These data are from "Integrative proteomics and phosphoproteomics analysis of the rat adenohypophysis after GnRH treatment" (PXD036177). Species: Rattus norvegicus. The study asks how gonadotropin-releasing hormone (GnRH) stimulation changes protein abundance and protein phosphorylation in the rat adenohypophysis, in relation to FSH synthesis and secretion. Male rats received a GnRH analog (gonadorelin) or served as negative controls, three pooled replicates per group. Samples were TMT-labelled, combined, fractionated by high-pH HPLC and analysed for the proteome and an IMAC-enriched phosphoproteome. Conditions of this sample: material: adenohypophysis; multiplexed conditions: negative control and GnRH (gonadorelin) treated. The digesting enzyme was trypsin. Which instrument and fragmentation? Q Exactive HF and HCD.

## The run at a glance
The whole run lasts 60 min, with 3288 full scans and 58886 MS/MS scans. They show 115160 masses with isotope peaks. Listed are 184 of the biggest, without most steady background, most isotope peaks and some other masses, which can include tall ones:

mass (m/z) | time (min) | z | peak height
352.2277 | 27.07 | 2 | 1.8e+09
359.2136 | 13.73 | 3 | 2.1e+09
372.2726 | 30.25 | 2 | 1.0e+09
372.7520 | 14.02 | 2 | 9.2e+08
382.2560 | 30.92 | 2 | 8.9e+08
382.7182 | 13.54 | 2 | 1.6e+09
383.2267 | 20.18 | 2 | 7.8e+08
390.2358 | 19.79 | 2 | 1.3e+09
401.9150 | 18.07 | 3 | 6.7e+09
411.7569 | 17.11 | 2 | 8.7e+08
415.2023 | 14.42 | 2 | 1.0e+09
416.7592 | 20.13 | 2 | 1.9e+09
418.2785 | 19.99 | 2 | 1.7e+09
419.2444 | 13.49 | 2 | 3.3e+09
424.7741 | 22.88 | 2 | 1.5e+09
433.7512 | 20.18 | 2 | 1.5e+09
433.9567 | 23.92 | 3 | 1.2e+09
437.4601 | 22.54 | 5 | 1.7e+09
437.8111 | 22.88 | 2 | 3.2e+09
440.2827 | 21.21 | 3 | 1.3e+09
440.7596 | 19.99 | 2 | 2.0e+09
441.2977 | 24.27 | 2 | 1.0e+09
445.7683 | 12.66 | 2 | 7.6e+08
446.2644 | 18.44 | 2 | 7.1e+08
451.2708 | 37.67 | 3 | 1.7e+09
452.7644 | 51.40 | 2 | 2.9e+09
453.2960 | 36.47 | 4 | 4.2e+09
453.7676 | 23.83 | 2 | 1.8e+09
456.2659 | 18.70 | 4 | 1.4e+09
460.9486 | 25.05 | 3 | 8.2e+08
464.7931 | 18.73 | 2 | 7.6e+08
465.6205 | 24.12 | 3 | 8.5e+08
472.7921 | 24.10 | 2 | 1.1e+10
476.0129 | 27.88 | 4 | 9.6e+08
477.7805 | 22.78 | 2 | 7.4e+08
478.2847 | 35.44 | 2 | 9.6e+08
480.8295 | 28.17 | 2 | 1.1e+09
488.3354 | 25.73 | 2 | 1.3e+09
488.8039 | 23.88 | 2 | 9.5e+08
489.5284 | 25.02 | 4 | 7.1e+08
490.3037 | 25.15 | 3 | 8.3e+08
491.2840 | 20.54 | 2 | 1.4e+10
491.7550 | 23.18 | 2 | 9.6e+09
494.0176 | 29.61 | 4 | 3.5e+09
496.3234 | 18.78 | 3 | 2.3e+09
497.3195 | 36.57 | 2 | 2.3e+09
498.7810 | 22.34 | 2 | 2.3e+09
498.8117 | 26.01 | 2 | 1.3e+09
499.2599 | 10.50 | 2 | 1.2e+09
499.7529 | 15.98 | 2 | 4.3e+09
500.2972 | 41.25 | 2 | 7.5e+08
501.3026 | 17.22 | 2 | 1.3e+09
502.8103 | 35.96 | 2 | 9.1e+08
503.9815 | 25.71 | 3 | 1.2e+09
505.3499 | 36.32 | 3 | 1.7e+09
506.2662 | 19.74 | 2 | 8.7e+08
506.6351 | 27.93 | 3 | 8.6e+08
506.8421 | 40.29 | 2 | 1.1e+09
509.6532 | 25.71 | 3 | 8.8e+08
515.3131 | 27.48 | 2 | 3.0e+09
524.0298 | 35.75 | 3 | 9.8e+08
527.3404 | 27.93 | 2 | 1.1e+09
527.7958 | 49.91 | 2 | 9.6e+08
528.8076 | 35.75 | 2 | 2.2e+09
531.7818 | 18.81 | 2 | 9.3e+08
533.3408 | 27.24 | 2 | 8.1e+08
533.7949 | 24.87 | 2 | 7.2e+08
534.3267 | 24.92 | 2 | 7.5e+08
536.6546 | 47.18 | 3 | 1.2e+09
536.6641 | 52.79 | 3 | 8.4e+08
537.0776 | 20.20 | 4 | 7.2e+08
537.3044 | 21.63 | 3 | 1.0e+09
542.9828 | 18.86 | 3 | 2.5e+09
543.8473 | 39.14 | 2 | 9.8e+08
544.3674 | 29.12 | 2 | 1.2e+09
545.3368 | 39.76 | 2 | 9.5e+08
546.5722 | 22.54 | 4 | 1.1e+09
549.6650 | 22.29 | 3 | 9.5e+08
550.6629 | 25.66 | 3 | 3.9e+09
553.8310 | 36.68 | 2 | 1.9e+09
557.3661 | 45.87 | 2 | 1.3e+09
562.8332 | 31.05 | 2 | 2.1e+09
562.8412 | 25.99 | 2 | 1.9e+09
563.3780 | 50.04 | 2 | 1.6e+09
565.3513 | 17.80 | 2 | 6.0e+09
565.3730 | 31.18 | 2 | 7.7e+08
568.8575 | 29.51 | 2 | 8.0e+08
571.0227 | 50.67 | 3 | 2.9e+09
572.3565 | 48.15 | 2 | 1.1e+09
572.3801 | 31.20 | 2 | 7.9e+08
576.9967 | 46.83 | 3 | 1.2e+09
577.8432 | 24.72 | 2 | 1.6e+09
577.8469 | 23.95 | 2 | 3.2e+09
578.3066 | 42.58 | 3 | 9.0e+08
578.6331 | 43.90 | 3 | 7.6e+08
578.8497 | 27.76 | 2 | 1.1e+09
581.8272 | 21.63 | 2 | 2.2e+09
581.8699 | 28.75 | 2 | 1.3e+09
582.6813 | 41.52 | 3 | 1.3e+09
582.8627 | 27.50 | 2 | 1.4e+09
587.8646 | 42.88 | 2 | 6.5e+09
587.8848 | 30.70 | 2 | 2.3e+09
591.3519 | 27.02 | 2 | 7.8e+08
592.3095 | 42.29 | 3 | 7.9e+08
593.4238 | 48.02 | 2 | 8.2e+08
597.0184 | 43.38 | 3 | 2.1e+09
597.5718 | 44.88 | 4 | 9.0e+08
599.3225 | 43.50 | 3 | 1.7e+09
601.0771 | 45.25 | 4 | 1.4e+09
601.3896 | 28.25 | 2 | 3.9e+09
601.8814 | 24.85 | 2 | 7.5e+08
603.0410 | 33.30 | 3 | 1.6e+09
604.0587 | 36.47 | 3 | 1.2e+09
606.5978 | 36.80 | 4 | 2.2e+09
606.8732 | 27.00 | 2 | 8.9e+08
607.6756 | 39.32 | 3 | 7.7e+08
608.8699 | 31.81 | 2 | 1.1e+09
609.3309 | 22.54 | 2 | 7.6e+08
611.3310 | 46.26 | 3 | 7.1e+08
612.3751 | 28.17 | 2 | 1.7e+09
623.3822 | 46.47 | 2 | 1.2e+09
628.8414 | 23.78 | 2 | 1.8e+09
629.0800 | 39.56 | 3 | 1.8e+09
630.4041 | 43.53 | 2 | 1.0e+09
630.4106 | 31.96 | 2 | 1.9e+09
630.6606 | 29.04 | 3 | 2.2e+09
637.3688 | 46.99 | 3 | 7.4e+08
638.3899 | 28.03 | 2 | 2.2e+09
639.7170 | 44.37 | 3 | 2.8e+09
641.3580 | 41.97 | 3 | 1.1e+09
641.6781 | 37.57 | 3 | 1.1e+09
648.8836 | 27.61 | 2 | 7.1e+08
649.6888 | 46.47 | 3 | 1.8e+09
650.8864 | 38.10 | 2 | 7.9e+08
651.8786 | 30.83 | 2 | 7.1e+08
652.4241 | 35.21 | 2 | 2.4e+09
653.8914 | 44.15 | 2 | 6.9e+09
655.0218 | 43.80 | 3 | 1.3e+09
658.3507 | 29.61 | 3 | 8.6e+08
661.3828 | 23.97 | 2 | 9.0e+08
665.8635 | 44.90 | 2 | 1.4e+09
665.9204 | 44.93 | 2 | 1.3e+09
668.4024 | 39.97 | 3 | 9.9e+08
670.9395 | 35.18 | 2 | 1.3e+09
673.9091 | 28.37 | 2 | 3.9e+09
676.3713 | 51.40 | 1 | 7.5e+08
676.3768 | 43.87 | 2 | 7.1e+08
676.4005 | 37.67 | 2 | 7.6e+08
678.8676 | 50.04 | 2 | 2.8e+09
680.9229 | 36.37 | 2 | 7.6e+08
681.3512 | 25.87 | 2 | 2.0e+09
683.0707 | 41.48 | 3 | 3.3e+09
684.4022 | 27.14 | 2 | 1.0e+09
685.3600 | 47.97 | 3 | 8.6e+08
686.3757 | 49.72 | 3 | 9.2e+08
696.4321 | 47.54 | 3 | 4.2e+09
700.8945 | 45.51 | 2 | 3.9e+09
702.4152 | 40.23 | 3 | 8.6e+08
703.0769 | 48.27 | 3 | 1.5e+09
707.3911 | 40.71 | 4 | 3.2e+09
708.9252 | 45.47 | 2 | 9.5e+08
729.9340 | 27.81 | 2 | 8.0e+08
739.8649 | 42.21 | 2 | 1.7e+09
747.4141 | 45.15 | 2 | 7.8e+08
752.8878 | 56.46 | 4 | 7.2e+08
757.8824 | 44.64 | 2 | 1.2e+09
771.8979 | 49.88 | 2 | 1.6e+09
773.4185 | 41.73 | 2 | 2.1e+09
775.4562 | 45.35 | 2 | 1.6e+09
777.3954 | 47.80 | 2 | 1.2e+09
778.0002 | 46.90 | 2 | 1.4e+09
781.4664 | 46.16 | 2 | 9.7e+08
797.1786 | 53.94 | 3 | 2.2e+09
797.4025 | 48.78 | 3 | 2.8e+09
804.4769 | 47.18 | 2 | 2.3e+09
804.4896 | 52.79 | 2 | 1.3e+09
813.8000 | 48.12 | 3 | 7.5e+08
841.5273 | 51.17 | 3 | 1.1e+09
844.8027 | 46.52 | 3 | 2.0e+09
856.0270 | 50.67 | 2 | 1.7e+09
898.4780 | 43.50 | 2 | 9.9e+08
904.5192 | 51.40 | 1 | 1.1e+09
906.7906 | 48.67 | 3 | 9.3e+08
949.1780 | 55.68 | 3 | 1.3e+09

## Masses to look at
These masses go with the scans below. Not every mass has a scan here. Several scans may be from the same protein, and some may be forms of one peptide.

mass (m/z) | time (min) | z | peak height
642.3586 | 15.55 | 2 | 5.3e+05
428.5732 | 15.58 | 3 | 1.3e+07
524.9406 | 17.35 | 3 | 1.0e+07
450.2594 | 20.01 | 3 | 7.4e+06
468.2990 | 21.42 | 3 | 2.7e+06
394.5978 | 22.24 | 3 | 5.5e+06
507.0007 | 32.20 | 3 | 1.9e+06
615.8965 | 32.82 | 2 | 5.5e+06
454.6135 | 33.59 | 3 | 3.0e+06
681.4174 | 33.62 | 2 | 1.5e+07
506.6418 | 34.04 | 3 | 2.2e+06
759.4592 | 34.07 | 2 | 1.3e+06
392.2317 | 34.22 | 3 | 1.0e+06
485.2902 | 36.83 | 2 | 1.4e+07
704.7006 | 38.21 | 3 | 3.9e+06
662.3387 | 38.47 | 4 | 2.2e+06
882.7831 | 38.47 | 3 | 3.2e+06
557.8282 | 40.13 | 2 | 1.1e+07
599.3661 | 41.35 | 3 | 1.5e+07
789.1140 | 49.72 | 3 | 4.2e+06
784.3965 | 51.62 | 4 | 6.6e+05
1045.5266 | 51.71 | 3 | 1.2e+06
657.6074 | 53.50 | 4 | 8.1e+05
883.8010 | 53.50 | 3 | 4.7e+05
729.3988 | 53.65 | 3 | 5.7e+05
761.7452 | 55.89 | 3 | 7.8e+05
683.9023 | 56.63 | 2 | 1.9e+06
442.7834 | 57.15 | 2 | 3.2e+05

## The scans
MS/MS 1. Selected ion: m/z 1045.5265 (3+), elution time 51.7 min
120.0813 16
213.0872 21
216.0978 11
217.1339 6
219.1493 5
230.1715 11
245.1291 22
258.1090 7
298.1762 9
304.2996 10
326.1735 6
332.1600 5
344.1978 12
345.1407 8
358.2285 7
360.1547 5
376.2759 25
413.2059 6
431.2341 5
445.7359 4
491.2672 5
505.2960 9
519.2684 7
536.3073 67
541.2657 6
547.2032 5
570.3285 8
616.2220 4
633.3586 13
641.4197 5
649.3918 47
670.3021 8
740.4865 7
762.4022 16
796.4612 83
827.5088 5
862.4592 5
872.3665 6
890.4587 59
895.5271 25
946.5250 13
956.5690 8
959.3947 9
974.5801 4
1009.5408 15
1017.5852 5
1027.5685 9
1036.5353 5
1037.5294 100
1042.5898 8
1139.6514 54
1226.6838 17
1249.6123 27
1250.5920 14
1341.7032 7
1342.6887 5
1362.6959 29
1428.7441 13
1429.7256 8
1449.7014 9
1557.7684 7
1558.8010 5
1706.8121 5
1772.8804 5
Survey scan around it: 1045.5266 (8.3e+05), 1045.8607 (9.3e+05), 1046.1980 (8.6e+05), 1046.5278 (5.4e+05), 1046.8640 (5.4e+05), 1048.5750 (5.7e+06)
Fragment ions: 1037.53 b6, 796.46 y4, 536.31 y2, 890.46 b5, 1139.65 y7, 649.39 y3, 1362.70 b9, 1249.61 b8, 895.53 y5, 376.28 y1, 245.13 internal FP, 213.09 internal PD, 1226.68 y8, 762.40 b4, 120.08 immonium F, 633.36 b3, 1428.74 y10, 344.20 internal PFV, 230.17 cleaved tag, 216.10 internal SQ, 505.30 b2, 1042.59 y6, 345.14 internal SQE, 570.33 y7++, 670.30 internal PDISQE, 258.11 internal QE, 1341.70 y9, 1557.77 y11, 358.23 b1, 413.21 internal PDIS, 217.13 internal FP-CO, 326.17 internal PDI, 541.27 internal PDISQ, 360.15 internal FPD, 1706.81 b12, 332.16 internal SPF, 862.46 a5, 1772.88 y13, 491.27 internal PFVF
Best candidate: (tmt)-QFQEQFPDISQESDSPFVFIC(cam)K(tmt)
Chance of being right: 99%
Source protein: Thyroid hormone receptor interactor 4 (Trip4, A0ABK0LWZ7)

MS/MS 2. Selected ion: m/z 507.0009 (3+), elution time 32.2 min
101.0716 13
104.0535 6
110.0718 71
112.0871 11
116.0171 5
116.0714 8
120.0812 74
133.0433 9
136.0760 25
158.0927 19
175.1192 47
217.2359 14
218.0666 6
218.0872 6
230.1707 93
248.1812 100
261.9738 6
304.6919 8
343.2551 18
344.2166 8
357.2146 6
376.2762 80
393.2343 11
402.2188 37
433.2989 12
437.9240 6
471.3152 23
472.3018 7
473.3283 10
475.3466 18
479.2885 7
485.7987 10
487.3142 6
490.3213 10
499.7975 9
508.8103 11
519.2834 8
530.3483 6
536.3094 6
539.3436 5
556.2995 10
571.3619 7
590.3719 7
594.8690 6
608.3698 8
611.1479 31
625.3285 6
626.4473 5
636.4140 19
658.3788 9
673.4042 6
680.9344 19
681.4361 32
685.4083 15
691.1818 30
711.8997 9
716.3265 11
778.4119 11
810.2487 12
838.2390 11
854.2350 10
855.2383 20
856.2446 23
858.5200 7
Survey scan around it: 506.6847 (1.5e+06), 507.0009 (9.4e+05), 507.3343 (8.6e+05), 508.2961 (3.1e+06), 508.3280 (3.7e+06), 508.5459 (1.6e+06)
Fragment ions: 230.17 cleaved tag, 376.28 y1, 475.35 y2, 487.31 b3
Best candidate: (tmt)-SGLEK(tmt)AVK(tmt)
Chance of being right: 30%
Also possible: something unlisted (prob. 70%)
Source protein: Thyroid hormone receptor interactor 4 (Trip4, A0ABK0LWZ7), if the peptide is right

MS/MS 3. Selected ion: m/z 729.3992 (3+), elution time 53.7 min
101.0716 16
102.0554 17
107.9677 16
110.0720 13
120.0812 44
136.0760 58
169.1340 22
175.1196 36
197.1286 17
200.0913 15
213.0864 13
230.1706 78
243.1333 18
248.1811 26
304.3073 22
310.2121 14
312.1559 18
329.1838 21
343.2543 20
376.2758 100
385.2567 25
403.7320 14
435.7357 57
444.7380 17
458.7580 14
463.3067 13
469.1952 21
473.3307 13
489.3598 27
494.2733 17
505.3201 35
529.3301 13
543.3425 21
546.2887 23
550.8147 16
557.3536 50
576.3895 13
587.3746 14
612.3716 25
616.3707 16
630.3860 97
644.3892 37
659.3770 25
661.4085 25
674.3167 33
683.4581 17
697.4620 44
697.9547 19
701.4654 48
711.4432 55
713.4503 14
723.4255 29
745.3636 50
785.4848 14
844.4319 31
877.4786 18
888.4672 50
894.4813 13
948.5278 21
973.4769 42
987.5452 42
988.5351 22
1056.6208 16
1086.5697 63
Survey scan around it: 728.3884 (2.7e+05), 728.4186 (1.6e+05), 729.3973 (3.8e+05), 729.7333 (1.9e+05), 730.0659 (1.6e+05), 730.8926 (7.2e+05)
Fragment ions: 230.17 cleaved tag, 1086.57 y9, 745.36 y6, 557.35 b3, 888.47 b6, 973.48 y8, 987.55 b7, 175.12 y1, 674.32 y5, 844.43 y7, 723.43 b5-H2O, 385.26 y3, 102.06 immonium E
Best candidate: (tmt)-VLDPSM(ox)VILEVAC(cam)EPIR
Chance of being right: 98%
Source protein: Anaphase-promoting complex subunit 2 (Anapc2, F7EWF8)

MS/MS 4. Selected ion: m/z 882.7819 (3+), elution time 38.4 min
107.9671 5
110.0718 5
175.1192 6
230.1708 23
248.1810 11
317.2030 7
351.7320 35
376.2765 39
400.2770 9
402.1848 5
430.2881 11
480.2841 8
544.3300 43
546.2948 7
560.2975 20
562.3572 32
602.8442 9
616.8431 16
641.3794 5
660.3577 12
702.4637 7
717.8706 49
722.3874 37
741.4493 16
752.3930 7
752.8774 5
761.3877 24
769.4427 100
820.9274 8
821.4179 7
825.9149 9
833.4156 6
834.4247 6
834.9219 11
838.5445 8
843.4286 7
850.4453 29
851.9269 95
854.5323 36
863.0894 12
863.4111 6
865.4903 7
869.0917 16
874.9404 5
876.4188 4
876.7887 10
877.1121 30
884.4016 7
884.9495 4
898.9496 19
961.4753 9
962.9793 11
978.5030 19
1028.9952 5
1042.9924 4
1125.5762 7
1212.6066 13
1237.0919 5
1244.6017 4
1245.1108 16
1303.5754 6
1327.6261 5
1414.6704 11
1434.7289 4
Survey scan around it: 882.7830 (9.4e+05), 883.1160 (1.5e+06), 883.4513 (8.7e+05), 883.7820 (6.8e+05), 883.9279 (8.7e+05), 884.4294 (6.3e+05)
Fragment ions: 717.87 b8++, 376.28 y1, 722.39 y3, 351.73 b2++, 562.36 y2, 877.11 p-NH3+++, 850.45 y4, 761.39 b9++, 230.17 cleaved tag, 560.30 b5++, 978.50 y5, 898.95 b11++, 616.84 b6++, 1212.61 y7, 660.36 b7++, 962.98 b12++, 834.92 b10++, 1414.67 y9, 825.91 b10-H2O++, 961.48 y5-NH3, 480.28 b4++, 702.46 b2, 1125.58 y6, 834.42 y4-NH3 iso1, 833.42 y4-NH3, 1327.63 y8, 752.88 b9-NH3++, 1434.73 b8, 1042.99 b13++
Best candidate: (tmt)-K(tmt)DQEC(cam)ISDSFQQC(cam)WK(tmt)
Chance of being right: 99%
Source protein: Thyroid hormone receptor interactor 4 (Trip4, A0ABK0LWZ7)

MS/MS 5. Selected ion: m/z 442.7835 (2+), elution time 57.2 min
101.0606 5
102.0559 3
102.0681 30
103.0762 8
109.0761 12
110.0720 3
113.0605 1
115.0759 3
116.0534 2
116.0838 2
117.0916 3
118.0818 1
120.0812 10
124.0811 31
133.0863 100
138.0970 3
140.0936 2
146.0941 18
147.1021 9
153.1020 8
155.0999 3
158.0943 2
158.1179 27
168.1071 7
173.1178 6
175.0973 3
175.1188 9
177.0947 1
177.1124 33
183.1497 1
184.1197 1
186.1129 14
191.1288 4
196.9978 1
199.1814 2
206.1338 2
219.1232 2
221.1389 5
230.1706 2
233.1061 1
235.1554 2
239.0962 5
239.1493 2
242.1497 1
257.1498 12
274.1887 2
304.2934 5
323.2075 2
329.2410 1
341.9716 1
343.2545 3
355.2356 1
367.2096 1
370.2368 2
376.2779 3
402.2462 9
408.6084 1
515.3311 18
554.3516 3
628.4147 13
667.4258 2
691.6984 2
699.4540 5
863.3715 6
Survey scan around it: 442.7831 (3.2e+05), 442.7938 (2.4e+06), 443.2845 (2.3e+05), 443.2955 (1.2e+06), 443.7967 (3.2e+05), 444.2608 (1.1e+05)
Fragment ions: 515.33 y4, 628.41 y5, 257.15 b2, 175.12 y1, 370.24 b3, 158.09 y1-NH3, 274.19 y2
Best candidate: (ac)-TLLQLVR
Chance of being right: 90%
Source protein: NADH dehydrogenase [ubiquinone] 1 beta subcomplex subunit 1 (Ndufb1, P0DN35)

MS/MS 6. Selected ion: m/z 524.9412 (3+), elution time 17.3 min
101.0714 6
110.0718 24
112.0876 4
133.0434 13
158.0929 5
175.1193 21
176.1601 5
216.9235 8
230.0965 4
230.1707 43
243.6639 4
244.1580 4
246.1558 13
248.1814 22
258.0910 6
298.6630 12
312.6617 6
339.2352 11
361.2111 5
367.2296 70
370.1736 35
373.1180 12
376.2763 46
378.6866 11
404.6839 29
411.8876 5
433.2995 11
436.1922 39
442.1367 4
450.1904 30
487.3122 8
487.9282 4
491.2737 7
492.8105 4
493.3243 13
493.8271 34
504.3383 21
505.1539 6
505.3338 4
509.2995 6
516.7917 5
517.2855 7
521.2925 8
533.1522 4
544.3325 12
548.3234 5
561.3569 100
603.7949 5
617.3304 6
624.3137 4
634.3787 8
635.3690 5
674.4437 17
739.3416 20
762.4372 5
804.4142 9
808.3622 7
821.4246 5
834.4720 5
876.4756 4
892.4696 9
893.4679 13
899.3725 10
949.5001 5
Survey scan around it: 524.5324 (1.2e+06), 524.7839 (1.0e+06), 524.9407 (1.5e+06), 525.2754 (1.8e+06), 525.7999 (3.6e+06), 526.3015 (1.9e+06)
Fragment ions: 561.36 y3, 367.23 b1, 376.28 y1, 230.17 cleaved tag, 370.17 b4++, 450.19 b5++, 110.07 immonium H, 504.34 y2, 739.34 b4, 674.44 y4, 133.04 immonium C(cam), 544.33 y3-NH3, 373.12 internal PC(cam)D, 339.24 a1, 899.37 b5, 487.31 y2-NH3, 101.07 immonium Q, 258.09 internal PC(cam), 312.66 b3++, 834.47 y5, 603.79 y8++, 949.50 y6, 624.31 b3, 230.10 internal PC(cam)-CO, 533.15 internal PC(cam)DC(cam), 244.16 y2-NH3++
Best candidate: (tmt)-HPC(cam)DC(cam)LGQK(tmt)
Chance of being right: 99%
Source protein: Thyroid hormone receptor interactor 4 (Trip4, A0ABK0LWZ7)
Looks chimeric with: (tmt)-GYALQNR, charge 2, m/z 525.80; its peaks: 175.12 y1, 521.29 b3, 634.38 b4, 762.44 b5, 876.48 b6

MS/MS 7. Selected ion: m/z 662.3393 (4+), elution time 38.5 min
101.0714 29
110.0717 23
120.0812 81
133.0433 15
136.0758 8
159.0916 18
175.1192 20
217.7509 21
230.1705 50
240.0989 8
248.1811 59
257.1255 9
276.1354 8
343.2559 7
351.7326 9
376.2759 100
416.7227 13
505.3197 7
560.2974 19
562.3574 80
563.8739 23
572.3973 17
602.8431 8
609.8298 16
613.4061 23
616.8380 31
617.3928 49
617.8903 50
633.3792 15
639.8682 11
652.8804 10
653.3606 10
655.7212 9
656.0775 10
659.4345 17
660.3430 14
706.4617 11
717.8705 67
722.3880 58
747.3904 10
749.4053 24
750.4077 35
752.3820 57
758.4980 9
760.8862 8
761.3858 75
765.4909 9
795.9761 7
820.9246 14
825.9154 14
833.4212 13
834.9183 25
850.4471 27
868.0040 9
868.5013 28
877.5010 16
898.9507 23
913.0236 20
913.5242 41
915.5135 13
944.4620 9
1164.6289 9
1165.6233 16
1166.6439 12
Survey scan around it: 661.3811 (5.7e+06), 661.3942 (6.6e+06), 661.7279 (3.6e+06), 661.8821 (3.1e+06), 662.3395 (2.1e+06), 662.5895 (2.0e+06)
Same neutral mass as scan 4, at another charge and at about the same time. The peaks in common include that scan's b8++, b9++, b10++, b11++, y1, y2, y3 and y4.
Fragment ions: 376.28 y1, 120.08 immonium F, 562.36 y2, 761.39 b9++, 717.87 b8++, 722.39 y3, 752.38 b9-H2O++, 230.17 cleaved tag, 616.84 b6++, 101.07 immonium Q, 850.45 y4, 834.92 b10++, 898.95 b11++, 560.30 b5++, 159.09 immonium W, 133.04 immonium C(cam), 825.92 b10-H2O++, 833.42 y4-NH3, 257.13 internal QQ, 351.73 b2++, 276.14 internal FQ
Best candidate: (tmt)-K(tmt)DQEC(cam)ISDSFQQC(cam)WK(tmt)
Chance of being right: 99%
Source protein: Thyroid hormone receptor interactor 4 (Trip4, A0ABK0LWZ7)

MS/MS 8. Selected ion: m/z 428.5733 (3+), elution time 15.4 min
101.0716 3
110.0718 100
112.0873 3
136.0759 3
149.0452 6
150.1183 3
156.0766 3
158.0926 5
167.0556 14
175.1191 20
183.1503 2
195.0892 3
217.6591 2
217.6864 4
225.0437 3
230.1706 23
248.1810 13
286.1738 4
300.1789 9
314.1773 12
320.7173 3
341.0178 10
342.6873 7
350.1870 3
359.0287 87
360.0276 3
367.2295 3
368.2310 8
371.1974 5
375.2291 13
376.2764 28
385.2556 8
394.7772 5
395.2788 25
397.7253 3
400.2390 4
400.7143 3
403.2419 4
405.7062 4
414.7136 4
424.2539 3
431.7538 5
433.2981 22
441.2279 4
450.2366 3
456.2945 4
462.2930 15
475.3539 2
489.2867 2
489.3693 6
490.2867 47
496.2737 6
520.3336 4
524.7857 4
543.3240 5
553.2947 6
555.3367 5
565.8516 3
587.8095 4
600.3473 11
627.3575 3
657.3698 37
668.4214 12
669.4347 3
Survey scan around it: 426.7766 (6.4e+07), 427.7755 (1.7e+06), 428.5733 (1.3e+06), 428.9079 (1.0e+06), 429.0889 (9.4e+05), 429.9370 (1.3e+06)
Fragment ions: 110.07 immonium H, 490.29 b2, 657.37 y7, 230.17 cleaved tag, 175.12 y1, 462.29 a2, 314.18 b3++, 600.35 y6, 385.26 y3, 368.23 y3-NH3, 342.69 b4++, 371.20 b5++, 543.32 y5, 158.09 y1-NH3, 414.71 b6++, 441.23 b7-H2O++, 405.71 b6-H2O++, 456.29 y4, 450.24 b7++, 112.09 immonium R-NH3, 195.09 internal HG, 136.08 immonium Y
Best candidate: (tmt)-PYHGGSAPLR
Chance of being right: 85%
Also possible: something unlisted (prob. 15%)

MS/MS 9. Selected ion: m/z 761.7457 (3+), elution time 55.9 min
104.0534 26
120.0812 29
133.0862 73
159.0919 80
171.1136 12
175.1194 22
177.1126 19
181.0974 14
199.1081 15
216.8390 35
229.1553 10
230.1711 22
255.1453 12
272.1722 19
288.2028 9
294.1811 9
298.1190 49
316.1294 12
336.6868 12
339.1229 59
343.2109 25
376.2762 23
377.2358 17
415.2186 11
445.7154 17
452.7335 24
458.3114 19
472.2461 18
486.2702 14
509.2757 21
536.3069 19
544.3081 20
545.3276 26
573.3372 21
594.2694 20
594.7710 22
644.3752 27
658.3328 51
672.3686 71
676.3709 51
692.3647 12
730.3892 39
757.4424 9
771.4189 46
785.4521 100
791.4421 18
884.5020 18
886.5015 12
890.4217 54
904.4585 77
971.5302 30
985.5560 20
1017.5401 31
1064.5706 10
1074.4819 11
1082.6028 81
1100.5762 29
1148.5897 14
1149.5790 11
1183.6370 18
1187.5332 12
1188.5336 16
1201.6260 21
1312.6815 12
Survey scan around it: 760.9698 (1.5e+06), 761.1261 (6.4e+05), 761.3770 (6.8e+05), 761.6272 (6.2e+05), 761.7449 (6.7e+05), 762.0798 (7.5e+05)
Fragment ions: 785.45 b4, 1082.60 y9, 159.09 immonium W, 672.37 b3, 658.33 y5, 298.12 internal WE-H2O, 771.42 y6, 971.53 b5, 1100.58 b6, 644.38 a3, 343.21 y3, 230.17 cleaved tag, 175.12 y1, 1201.63 b7, 544.31 b2, 985.56 y8, 272.17 y2, 472.25 y4, 884.50 y7, 1183.64 y10, 199.11 internal TP, 181.10 internal TP-H2O, 316.13 internal WE, 171.11 internal TP-CO, 1312.68 y11, 255.15 y2-NH3
Best candidate: (tmt)-WQQLWETPTILWEAPR
Chance of being right: 99%
Source protein: Lipase maturation factor 2 (Lmf2, A1L1J9)

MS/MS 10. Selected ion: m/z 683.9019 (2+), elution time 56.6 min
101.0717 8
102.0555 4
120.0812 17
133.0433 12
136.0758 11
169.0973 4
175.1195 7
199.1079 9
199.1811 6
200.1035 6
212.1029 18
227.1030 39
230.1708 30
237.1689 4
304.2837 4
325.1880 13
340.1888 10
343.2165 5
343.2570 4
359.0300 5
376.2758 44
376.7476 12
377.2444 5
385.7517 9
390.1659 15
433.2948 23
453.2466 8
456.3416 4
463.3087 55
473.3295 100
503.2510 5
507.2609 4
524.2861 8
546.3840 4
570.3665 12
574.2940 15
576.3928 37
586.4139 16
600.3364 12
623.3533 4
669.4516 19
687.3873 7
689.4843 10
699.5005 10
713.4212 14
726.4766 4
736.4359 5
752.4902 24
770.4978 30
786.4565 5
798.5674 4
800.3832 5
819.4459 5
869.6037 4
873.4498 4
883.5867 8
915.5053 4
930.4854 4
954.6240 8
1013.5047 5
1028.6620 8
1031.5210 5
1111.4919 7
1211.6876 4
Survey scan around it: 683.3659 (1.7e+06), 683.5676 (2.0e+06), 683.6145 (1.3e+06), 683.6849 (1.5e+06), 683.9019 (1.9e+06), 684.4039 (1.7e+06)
Fragment ions: 230.17 cleaved tag, 120.08 immonium F, 175.12 y1, 819.45 b5, 102.06 immonium E
Best candidate: (tmt)-AELFELLFR
Chance of being right: 25%
Also possible: (tmt)-AEIFEIIFR (prob. 25%); something unlisted (prob. 50%)
Mass alone cannot separate the I and L versions.
Source protein: Exportin-6 (Xpo6, A6I931), if the peptide is right
Looks chimeric with: (tmt)-LLGGVTIAQGGVLPNIQAVLLPK(tmt), charge 4, m/z 683.18; its peaks: 376.28 y1, 456.34 b2, 473.33 y2, 586.41 y3, 669.45 b5, 699.50 y4, 770.50 b6, 798.57 y5, 869.60 y6, 883.59 b7, 954.62 b8

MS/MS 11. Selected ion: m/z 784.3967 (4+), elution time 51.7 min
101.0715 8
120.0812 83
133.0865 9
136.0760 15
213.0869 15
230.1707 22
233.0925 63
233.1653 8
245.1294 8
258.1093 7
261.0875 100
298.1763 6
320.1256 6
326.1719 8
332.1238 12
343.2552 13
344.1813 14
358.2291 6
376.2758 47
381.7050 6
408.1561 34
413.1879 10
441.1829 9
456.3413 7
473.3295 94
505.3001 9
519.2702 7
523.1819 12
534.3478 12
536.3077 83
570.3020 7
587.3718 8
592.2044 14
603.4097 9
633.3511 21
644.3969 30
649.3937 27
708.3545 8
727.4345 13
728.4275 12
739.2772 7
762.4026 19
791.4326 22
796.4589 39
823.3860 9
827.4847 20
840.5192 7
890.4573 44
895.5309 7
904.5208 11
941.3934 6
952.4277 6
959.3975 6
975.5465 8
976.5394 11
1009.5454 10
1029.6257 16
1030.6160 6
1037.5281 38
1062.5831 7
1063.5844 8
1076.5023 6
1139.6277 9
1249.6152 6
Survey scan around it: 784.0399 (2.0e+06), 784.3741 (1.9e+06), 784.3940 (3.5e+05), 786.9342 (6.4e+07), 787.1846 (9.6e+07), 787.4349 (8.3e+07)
The same neutral mass as scan 1, in a different charge state and at about the same time. The peaks in common include that scan's b5, b6, b8, y1, y2, y3, y4 and y5.
Fragment ions: 536.31 y2, 120.08 immonium F, 376.28 y1, 890.46 b5, 796.46 y4, 1037.53 b6, 649.39 y3, 230.17 cleaved tag, 633.35 b3, 762.40 b4, 505.30 b2, 326.17 internal PDI, 101.07 immonium Q, 895.53 y5, 1249.62 b8, 358.23 b1
Best candidate: (tmt)-QFQEQFPDISQESDSPFVFIC(cam)K(tmt)
Chance of being right: 99%
Source protein: Thyroid hormone receptor interactor 4 (Trip4, A0ABK0LWZ7)

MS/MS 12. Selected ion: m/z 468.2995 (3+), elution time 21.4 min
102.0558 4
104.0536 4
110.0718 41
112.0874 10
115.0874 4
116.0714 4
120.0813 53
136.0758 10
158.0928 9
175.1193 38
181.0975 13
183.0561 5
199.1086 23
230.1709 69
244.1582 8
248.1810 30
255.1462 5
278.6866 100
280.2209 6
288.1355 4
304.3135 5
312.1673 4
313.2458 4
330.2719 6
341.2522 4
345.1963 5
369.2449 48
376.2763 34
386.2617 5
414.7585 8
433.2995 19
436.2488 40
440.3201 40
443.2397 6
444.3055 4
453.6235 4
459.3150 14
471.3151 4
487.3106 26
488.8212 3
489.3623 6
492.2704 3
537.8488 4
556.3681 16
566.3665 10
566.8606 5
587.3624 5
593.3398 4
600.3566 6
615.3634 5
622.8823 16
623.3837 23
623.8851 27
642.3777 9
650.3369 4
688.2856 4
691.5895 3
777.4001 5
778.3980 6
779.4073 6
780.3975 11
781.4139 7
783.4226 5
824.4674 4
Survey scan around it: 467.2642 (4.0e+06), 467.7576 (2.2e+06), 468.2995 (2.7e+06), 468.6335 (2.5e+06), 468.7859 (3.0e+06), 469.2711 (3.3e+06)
Fragment ions: 230.17 cleaved tag, 175.12 y1, 112.09 immonium R-NH3, 566.37 b7++, 158.09 y1-NH3, 255.15 y2-NH3, 312.17 y3-NH3, 537.85 b6++
Best candidate: (tmt)-K(tmt)TSLSVGPR
Chance of being right: 90%
Source protein: Thyroid hormone receptor interactor 4 (Trip4, A0ABK0LWZ7)

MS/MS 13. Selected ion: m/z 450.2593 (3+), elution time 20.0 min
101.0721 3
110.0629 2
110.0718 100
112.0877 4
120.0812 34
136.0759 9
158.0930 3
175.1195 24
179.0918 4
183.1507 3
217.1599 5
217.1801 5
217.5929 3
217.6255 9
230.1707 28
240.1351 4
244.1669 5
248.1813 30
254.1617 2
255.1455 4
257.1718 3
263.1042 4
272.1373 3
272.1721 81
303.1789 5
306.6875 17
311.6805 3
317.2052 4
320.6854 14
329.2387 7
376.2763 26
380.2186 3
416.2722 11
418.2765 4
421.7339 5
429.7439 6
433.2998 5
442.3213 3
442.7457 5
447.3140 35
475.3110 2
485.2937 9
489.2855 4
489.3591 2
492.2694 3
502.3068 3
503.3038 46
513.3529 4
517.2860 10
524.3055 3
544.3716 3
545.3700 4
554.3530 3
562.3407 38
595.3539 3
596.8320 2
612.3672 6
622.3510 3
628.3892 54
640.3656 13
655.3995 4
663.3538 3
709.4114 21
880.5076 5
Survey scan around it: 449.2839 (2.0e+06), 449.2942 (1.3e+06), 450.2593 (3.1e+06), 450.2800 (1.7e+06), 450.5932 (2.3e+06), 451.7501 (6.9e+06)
Fragment ions: 110.07 immonium H, 503.30 b3, 562.34 y3, 447.31 y2, 120.08 immonium F, 230.17 cleaved tag, 376.28 y1, 709.41 y4, 320.69 b4++, 640.37 b4, 416.27 b2, 485.29 b3-H2O, 612.37 a4, 263.10 internal FD, 317.21 b1, 311.68 b4-H2O++, 622.35 b4-H2O, 475.31 a3
Best candidate: (tmt)-SVSHFDAK(tmt)
Chance of being right: 99%
Source protein: GPI-N-acetylgalactosamine transferase PGAP4 (Pgap4, Q5EB73)

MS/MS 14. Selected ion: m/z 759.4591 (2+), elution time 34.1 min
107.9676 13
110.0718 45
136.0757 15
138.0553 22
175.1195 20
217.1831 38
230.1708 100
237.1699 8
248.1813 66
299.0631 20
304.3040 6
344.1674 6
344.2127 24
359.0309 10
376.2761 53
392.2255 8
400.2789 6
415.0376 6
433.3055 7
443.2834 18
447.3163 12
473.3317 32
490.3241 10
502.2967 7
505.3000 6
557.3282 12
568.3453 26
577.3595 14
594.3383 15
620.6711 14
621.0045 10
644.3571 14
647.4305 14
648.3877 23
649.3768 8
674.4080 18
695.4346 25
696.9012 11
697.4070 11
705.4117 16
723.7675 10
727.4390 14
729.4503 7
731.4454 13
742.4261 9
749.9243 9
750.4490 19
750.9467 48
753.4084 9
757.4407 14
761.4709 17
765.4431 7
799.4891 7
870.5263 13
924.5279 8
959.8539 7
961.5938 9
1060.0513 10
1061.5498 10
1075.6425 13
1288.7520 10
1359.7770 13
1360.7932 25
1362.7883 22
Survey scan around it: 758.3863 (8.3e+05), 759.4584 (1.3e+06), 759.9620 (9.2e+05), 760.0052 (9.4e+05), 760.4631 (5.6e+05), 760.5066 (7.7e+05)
Fragment ions: 230.17 cleaved tag, 376.28 y1, 750.95 p-NH3++, 344.21 b1, 648.39 y4, 750.45 p-H2O++, 443.28 b2, 761.47 y5, 644.36 b4, 577.36 y3, 757.44 b5, 870.53 b6, 1075.64 y8, 557.33 b3, 490.32 y2, 961.59 y7, 924.53 b7-NH3, 729.45 a5
Best candidate: (tmt)-NVNSIIASNK(tmt)
Chance of being right: 99%
Source protein: Calmodulin-lysine N-methyltransferase (Camkmt, B0K012)

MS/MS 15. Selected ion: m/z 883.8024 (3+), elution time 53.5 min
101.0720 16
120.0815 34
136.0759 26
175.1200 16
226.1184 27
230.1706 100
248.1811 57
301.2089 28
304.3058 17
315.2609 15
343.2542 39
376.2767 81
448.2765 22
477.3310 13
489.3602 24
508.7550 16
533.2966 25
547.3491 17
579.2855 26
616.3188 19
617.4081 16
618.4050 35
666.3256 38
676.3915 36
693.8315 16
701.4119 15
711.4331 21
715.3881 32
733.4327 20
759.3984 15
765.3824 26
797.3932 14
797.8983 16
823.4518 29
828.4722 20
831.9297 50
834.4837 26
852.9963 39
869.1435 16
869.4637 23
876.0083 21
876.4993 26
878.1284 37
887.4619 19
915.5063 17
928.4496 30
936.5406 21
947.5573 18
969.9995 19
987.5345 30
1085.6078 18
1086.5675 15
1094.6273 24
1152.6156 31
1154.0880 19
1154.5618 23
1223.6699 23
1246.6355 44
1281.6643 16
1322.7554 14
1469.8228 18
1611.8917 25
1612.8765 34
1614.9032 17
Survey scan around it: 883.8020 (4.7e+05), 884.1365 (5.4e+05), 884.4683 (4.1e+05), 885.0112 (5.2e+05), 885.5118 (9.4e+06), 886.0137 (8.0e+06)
Fragment ions: 230.17 cleaved tag, 376.28 y1, 343.25 b1, 878.13 p-NH3+++, 120.08 immonium F, 987.53 y6, 823.45 y5-NH3, 136.08 immonium Y, 711.43 y4, 1154.09 y18++, 797.90 y12++ iso1, 101.07 immonium Q, 315.26 a1, 701.41 b4, 797.39 y12++, 477.33 y2
Best candidate: (tmt)-ITEQLIEAINNGDFEAYTK(tmt) + a sodium ion in place of a proton (+21.982 Da) (site open)
Chance of being right: 30%
Also possible: something unlisted (prob. 70%)
Source protein: Calcium/calmodulin-dependent protein kinase type II subunit gamma (Camk2g, P11730), if the peptide is right

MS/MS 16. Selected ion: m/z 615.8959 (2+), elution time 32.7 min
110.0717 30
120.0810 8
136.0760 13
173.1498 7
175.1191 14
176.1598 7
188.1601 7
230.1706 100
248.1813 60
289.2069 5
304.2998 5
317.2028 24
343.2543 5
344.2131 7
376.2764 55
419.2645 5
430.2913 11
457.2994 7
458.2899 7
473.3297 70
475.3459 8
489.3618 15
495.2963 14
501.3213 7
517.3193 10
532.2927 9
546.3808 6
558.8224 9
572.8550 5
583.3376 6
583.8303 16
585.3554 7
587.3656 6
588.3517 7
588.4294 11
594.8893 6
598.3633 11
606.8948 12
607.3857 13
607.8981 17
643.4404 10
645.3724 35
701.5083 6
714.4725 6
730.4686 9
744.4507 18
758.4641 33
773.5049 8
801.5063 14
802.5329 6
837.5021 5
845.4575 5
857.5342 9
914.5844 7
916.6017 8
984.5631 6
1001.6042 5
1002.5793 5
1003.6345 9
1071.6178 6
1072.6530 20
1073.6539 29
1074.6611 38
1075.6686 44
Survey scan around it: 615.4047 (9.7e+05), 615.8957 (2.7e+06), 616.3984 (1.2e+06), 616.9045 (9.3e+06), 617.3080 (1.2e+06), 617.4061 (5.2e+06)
Fragment ions: 230.17 cleaved tag, 473.33 y2, 376.28 y1, 645.37 b5, 758.46 b6, 317.20 b1, 801.51 y6, 607.39 p-NH3++, 606.89 p-H2O++, 430.29 b2, 643.44 y4, 517.32 b3, 730.47 a6, 588.35 b4, 914.58 y7, 714.47 y5, 289.21 a1, 837.50 b7-H2O
Best candidate: (tmt)-SISAGIPK(tmt)
Chance of being right: 99%
Source protein: E3 ubiquitin-protein ligase UBR5 (Ubr5, Q62671)

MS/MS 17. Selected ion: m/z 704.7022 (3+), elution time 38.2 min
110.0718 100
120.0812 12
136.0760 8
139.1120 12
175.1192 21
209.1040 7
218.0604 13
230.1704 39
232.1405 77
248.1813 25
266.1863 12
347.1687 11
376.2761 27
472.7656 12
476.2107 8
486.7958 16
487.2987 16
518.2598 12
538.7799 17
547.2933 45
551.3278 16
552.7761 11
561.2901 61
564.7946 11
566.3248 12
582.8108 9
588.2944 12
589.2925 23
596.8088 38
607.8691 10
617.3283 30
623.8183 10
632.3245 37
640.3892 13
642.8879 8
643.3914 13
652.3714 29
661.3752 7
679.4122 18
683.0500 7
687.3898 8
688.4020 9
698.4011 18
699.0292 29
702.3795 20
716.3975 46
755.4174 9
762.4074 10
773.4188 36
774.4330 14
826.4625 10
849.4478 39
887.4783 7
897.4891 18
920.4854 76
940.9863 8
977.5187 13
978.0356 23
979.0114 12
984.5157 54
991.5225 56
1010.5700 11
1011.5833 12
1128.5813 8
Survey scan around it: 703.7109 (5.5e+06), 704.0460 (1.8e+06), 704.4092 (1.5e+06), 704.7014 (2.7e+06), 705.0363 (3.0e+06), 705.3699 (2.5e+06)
Fragment ions: 110.07 immonium H, 232.14 y2, 920.49 y8, 561.29 b8++, 991.52 y9, 984.52 b7, 716.40 b4, 230.17 cleaved tag, 849.45 y7, 596.81 b9++, 632.32 b10++, 773.42 b5, 617.33 b3, 699.03 p-NH3+++, 589.29 y5, 175.12 y1, 702.38 y6, 588.29 b9-NH3++, 518.26 b2, 120.08 immonium F, 347.17 y3, 564.79 y10++, 552.78 b8-NH3++, 762.41 b12++, 623.82 b10-NH3++, 688.40 a4, 476.21 y4, 1128.58 y10, 940.99 b15++, 209.10 internal HA
Best candidate: (tmt)-QC(cam)VVGPNHAAFLLEDGR
Chance of being right: 99%
Source protein: E3 ubiquitin-protein ligase UBR5 (Ubr5, Q62671)

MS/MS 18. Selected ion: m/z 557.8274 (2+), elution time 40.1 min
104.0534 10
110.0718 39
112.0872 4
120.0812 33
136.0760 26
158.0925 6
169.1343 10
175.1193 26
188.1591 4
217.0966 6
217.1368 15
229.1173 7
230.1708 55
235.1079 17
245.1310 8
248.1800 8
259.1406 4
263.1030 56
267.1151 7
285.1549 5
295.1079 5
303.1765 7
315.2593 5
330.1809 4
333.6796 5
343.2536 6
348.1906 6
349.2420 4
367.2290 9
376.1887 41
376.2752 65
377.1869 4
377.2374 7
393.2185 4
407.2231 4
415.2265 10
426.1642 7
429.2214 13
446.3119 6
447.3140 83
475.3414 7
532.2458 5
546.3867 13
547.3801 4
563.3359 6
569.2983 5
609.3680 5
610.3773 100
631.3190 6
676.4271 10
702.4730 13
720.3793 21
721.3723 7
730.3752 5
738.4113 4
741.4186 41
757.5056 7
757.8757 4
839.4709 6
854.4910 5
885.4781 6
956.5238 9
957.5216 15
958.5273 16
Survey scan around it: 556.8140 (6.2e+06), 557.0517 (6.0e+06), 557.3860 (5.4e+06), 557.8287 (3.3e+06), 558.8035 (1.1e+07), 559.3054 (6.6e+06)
Fragment ions: 230.17 cleaved tag, 120.08 immonium F, 175.12 y1, 136.08 immonium Y, 676.43 b4, 377.24 b1, 158.09 y1-NH3, 563.34 b3, 839.47 b5, 738.41 y6, 112.09 immonium R-NH3, 259.14 y2-NH3, 349.24 a1
Best candidate: (tmt)-FVSLYTR
Chance of being right: 90%
Source protein: Thyroid hormone receptor interactor 4 (Trip4, A0ABK0LWZ7)

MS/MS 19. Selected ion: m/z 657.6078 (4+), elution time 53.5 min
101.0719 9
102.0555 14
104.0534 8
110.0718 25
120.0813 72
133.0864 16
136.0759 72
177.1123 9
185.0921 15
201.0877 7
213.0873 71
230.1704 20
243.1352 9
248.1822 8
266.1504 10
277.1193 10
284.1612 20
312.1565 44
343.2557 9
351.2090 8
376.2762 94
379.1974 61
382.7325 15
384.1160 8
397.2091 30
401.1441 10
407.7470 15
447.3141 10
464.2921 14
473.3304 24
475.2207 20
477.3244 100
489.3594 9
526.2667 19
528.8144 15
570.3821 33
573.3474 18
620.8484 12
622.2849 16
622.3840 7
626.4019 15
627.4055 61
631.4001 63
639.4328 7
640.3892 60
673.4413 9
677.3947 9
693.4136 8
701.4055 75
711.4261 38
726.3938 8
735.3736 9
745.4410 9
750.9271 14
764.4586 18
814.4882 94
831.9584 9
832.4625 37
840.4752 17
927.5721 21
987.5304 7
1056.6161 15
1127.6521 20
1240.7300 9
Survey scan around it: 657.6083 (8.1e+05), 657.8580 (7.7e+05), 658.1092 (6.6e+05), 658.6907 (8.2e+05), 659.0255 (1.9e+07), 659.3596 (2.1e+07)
Fragment ions: 477.32 y2, 814.49 b5, 376.28 y1, 701.41 b4, 136.08 immonium Y, 120.08 immonium F, 640.39 y3, 711.43 y4, 927.57 b6, 1127.65 b8, 230.17 cleaved tag, 573.35 b3, 840.48 y5, 1056.62 b7, 102.06 immonium E, 401.14 internal NNGD, 277.12 internal FE, 343.26 b1, 243.14 internal IE, 101.07 immonium Q, 1240.73 b9, 693.41 y4-H2O, 201.09 internal EA, 987.53 y6
Best candidate: (tmt)-ITEQLIEAINNGDFEAYTK(tmt)
Chance of being right: 99%
Source protein: Calcium/calmodulin-dependent protein kinase type II subunit gamma (Camk2g, P11730)

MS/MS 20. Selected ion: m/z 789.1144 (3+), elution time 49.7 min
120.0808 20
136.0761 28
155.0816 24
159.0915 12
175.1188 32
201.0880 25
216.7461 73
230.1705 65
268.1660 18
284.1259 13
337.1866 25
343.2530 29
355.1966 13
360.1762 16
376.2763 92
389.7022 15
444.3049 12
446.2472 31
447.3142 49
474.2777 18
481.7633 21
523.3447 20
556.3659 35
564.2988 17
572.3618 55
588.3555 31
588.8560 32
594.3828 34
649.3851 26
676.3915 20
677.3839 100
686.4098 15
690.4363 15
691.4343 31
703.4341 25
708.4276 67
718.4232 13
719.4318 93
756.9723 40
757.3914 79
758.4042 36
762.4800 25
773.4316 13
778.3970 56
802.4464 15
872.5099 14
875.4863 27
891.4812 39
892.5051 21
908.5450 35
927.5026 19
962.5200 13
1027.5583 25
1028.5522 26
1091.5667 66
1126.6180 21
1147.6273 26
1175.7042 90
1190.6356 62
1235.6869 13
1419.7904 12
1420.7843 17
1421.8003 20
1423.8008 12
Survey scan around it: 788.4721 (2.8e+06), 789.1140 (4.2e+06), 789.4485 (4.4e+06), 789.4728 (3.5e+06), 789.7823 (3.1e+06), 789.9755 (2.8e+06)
Fragment ions: 376.28 y1, 1175.70 y9, 708.43 y4, 1091.57 b9, 230.17 cleaved tag, 1190.64 b10, 778.40 b6, 447.31 y2, 891.48 b7, 908.55 y6, 594.38 y3, 588.86 y9++ iso1, 588.36 y9++, 120.08 immonium F, 268.17 internal PGL, 962.52 b8, 355.20 internal PGLS
Best candidate: (tmt)-SLM(ox)SGGLAEVPGLSINFAK(tmt)
Chance of being right: 99%
Source protein: Peroxisomal multifunctional enzyme type 2 (Hsd17b4, P97852)

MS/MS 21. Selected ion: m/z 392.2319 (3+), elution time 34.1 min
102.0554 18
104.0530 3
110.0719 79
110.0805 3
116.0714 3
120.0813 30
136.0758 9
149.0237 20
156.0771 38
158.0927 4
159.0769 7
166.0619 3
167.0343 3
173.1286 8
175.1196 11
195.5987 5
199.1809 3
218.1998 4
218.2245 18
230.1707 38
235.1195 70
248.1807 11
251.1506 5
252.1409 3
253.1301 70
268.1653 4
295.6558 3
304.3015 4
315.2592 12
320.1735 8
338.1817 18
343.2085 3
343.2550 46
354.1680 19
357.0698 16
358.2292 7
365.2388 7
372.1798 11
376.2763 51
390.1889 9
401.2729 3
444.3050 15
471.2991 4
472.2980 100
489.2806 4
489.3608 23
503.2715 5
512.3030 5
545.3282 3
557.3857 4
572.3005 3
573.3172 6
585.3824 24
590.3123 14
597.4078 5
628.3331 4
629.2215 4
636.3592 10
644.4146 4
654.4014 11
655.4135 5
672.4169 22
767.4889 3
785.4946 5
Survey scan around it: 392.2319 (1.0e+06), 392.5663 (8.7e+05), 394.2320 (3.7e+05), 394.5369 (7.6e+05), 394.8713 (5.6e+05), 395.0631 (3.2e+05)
Fragment ions: 472.30 b2, 110.07 immonium H, 235.12 y2-H2O, 253.13 y2, 343.26 b1, 156.08 y1, 230.17 cleaved tag, 585.38 b3, 672.42 b4, 338.18 internal SLH, 102.06 immonium E, 444.31 a2, 590.31 y5, 315.26 a1, 654.40 b4-H2O, 372.18 y3-H2O, 390.19 y3, 320.17 internal SLH-H2O, 503.27 y4, 251.15 internal LH, 785.49 b5, 195.60 y3++, 557.39 a3, 252.14 y4++, 572.30 y5-H2O, 295.66 y5++, 767.49 b5-H2O
Best candidate: (tmt)-LELSLHPH
Chance of being right: 99%
Source protein: Thyroid hormone receptor interactor 4 (Trip4, A0ABK0LWZ7)

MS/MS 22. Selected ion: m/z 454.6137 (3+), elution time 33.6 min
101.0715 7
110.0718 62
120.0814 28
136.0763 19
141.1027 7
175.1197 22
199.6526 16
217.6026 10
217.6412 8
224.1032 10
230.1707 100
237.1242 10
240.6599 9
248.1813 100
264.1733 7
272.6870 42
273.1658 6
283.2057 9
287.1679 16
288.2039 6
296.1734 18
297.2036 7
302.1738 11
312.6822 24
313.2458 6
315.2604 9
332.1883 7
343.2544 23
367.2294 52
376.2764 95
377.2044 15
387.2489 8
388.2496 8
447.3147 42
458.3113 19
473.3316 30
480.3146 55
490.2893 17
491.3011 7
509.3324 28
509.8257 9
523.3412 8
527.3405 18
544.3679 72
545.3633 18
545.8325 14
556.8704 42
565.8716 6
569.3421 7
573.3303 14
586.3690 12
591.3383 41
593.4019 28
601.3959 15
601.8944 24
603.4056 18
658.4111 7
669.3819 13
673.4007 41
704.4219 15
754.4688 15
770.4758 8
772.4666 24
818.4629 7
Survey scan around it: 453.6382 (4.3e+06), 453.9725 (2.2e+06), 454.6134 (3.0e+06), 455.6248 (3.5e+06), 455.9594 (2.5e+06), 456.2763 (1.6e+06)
Fragment ions: 230.17 cleaved tag, 376.28 y1, 544.37 y3, 272.69 y3++, 447.31 y2, 591.34 b3, 527.34 y3-NH3, 490.29 b2, 704.42 b4, 377.20 b1, 754.47 y5-NH3, 573.33 b3-H2O, 818.46 b5, 658.41 y4, 264.17 y3-NH3++
Best candidate: (tmt)-M(ox)LTINPAK(tmt)
Chance of being right: 99%
Source protein: Calcium/calmodulin-dependent protein kinase type II subunit gamma (Camk2g, P11730) (or a close relative)

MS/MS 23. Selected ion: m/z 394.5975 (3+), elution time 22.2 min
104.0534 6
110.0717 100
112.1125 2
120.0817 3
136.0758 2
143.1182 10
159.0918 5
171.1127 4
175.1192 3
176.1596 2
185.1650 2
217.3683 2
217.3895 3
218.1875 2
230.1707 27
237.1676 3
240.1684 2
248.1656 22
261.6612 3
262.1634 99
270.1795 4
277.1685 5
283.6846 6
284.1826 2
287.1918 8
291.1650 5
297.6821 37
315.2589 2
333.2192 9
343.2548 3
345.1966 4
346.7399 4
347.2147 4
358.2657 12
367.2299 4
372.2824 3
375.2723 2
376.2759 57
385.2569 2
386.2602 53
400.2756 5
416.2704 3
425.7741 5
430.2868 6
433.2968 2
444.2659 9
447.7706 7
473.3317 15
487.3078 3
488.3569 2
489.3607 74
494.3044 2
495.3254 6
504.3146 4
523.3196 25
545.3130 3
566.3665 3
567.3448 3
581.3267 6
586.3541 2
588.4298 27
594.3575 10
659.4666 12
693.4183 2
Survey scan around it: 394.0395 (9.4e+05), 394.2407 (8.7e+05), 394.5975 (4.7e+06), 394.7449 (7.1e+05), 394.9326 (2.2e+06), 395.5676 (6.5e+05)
Fragment ions: 110.07 immonium H, 262.16 b3++, 489.36 y2, 376.28 y1, 386.26 b2, 297.68 b4++, 230.17 cleaved tag, 588.43 y3, 523.32 b3, 358.27 a2, 659.47 y4, 594.36 b4, 143.12 internal AV-CO, 287.19 b1, 495.33 a3, 347.21 b5++, 171.11 internal AV, 693.42 b5
Best candidate: (tmt)-GVHAVLK(tmt)
Chance of being right: 99%
Source protein: E3 ubiquitin-protein ligase UBR5 (Ubr5, Q62671)

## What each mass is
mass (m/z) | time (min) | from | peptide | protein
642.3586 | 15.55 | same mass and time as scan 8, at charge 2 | (tmt)-PYHGGSAPLR | -
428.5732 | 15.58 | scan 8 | (tmt)-PYHGGSAPLR | -
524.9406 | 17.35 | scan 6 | (tmt)-HPC(cam)DC(cam)LGQK(tmt) | Trip4
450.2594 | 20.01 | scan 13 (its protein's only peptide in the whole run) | (tmt)-SVSHFDAK(tmt) | Pgap4 (rests on one peptide)
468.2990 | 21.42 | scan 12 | (tmt)-K(tmt)TSLSVGPR | Trip4
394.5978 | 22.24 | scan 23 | (tmt)-GVHAVLK(tmt) | Ubr5
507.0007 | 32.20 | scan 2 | (tmt)-SGLEK(tmt)AVK(tmt) (only a guess) | Trip4, if the peptide is right
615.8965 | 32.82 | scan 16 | (tmt)-SISAGIPK(tmt) | Ubr5
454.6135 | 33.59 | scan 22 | (tmt)-M(ox)LTINPAK(tmt) | Camk2g (or a close relative)
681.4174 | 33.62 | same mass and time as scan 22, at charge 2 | (tmt)-M(ox)LTINPAK(tmt) | Camk2g (or a close relative)
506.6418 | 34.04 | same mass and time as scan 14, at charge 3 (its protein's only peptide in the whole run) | (tmt)-NVNSIIASNK(tmt) | Camkmt (rests on one peptide)
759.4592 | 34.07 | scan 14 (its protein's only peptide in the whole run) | (tmt)-NVNSIIASNK(tmt) | Camkmt (rests on one peptide)
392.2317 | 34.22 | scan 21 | (tmt)-LELSLHPH | Trip4
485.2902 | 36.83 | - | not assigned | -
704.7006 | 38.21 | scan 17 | (tmt)-QC(cam)VVGPNHAAFLLEDGR | Ubr5
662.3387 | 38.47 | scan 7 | (tmt)-K(tmt)DQEC(cam)ISDSFQQC(cam)WK(tmt) | Trip4
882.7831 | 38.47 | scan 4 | (tmt)-K(tmt)DQEC(cam)ISDSFQQC(cam)WK(tmt) | Trip4
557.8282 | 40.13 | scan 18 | (tmt)-FVSLYTR | Trip4
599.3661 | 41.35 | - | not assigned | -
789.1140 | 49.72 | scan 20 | (tmt)-SLM(ox)SGGLAEVPGLSINFAK(tmt) | Hsd17b4
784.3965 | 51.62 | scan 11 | (tmt)-QFQEQFPDISQESDSPFVFIC(cam)K(tmt) | Trip4
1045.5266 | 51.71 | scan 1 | (tmt)-QFQEQFPDISQESDSPFVFIC(cam)K(tmt) | Trip4
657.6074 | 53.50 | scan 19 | (tmt)-ITEQLIEAINNGDFEAYTK(tmt) | Camk2g
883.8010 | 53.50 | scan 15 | (tmt)-ITEQLIEAINNGDFEAYTK(tmt) with a sodium ion in place of a proton (+21.982 Da) (unlocalised) (only a guess) | Camk2g, if the peptide is right
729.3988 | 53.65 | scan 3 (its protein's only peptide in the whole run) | (tmt)-VLDPSM(ox)VILEVAC(cam)EPIR | Anapc2 (rests on one peptide)
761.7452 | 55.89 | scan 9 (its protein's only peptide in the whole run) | (tmt)-WQQLWETPTILWEAPR | Lmf2 (rests on one peptide)
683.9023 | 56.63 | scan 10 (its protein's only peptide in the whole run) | (tmt)-AELFELLFR (only a guess) | Xpo6, if the peptide is right (rests on one peptide)
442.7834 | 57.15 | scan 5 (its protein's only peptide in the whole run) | (ac)-TLLQLVR | Ndufb1 (rests on one peptide)

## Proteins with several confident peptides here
- Scans 1, 4, 6, 7, 11, 12, 18 and 21: 6 peptides of Thyroid hormone receptor interactor 4 (Trip4, A0ABK0LWZ7). These scans cover residues 229-243, 304-310, 324-332, 557-573 and 676-697 of its 736 residues. Scan 2 may belong here too.
- Scans 16, 17 and 23: 3 peptides of E3 ubiquitin-protein ligase UBR5 (Ubr5, Q62671). These scans cover residues 40-56, 539-546 and 744-750 of its 2788 residues.
- Scans 19 and 22: 2 peptides of Calcium/calmodulin-dependent protein kinase type II subunit gamma (Camk2g, P11730). These scans cover residues 252-259 and 402-420 of its 527 residues. 1 of the peptides could also come from a close relative. Scan 15 may belong here too.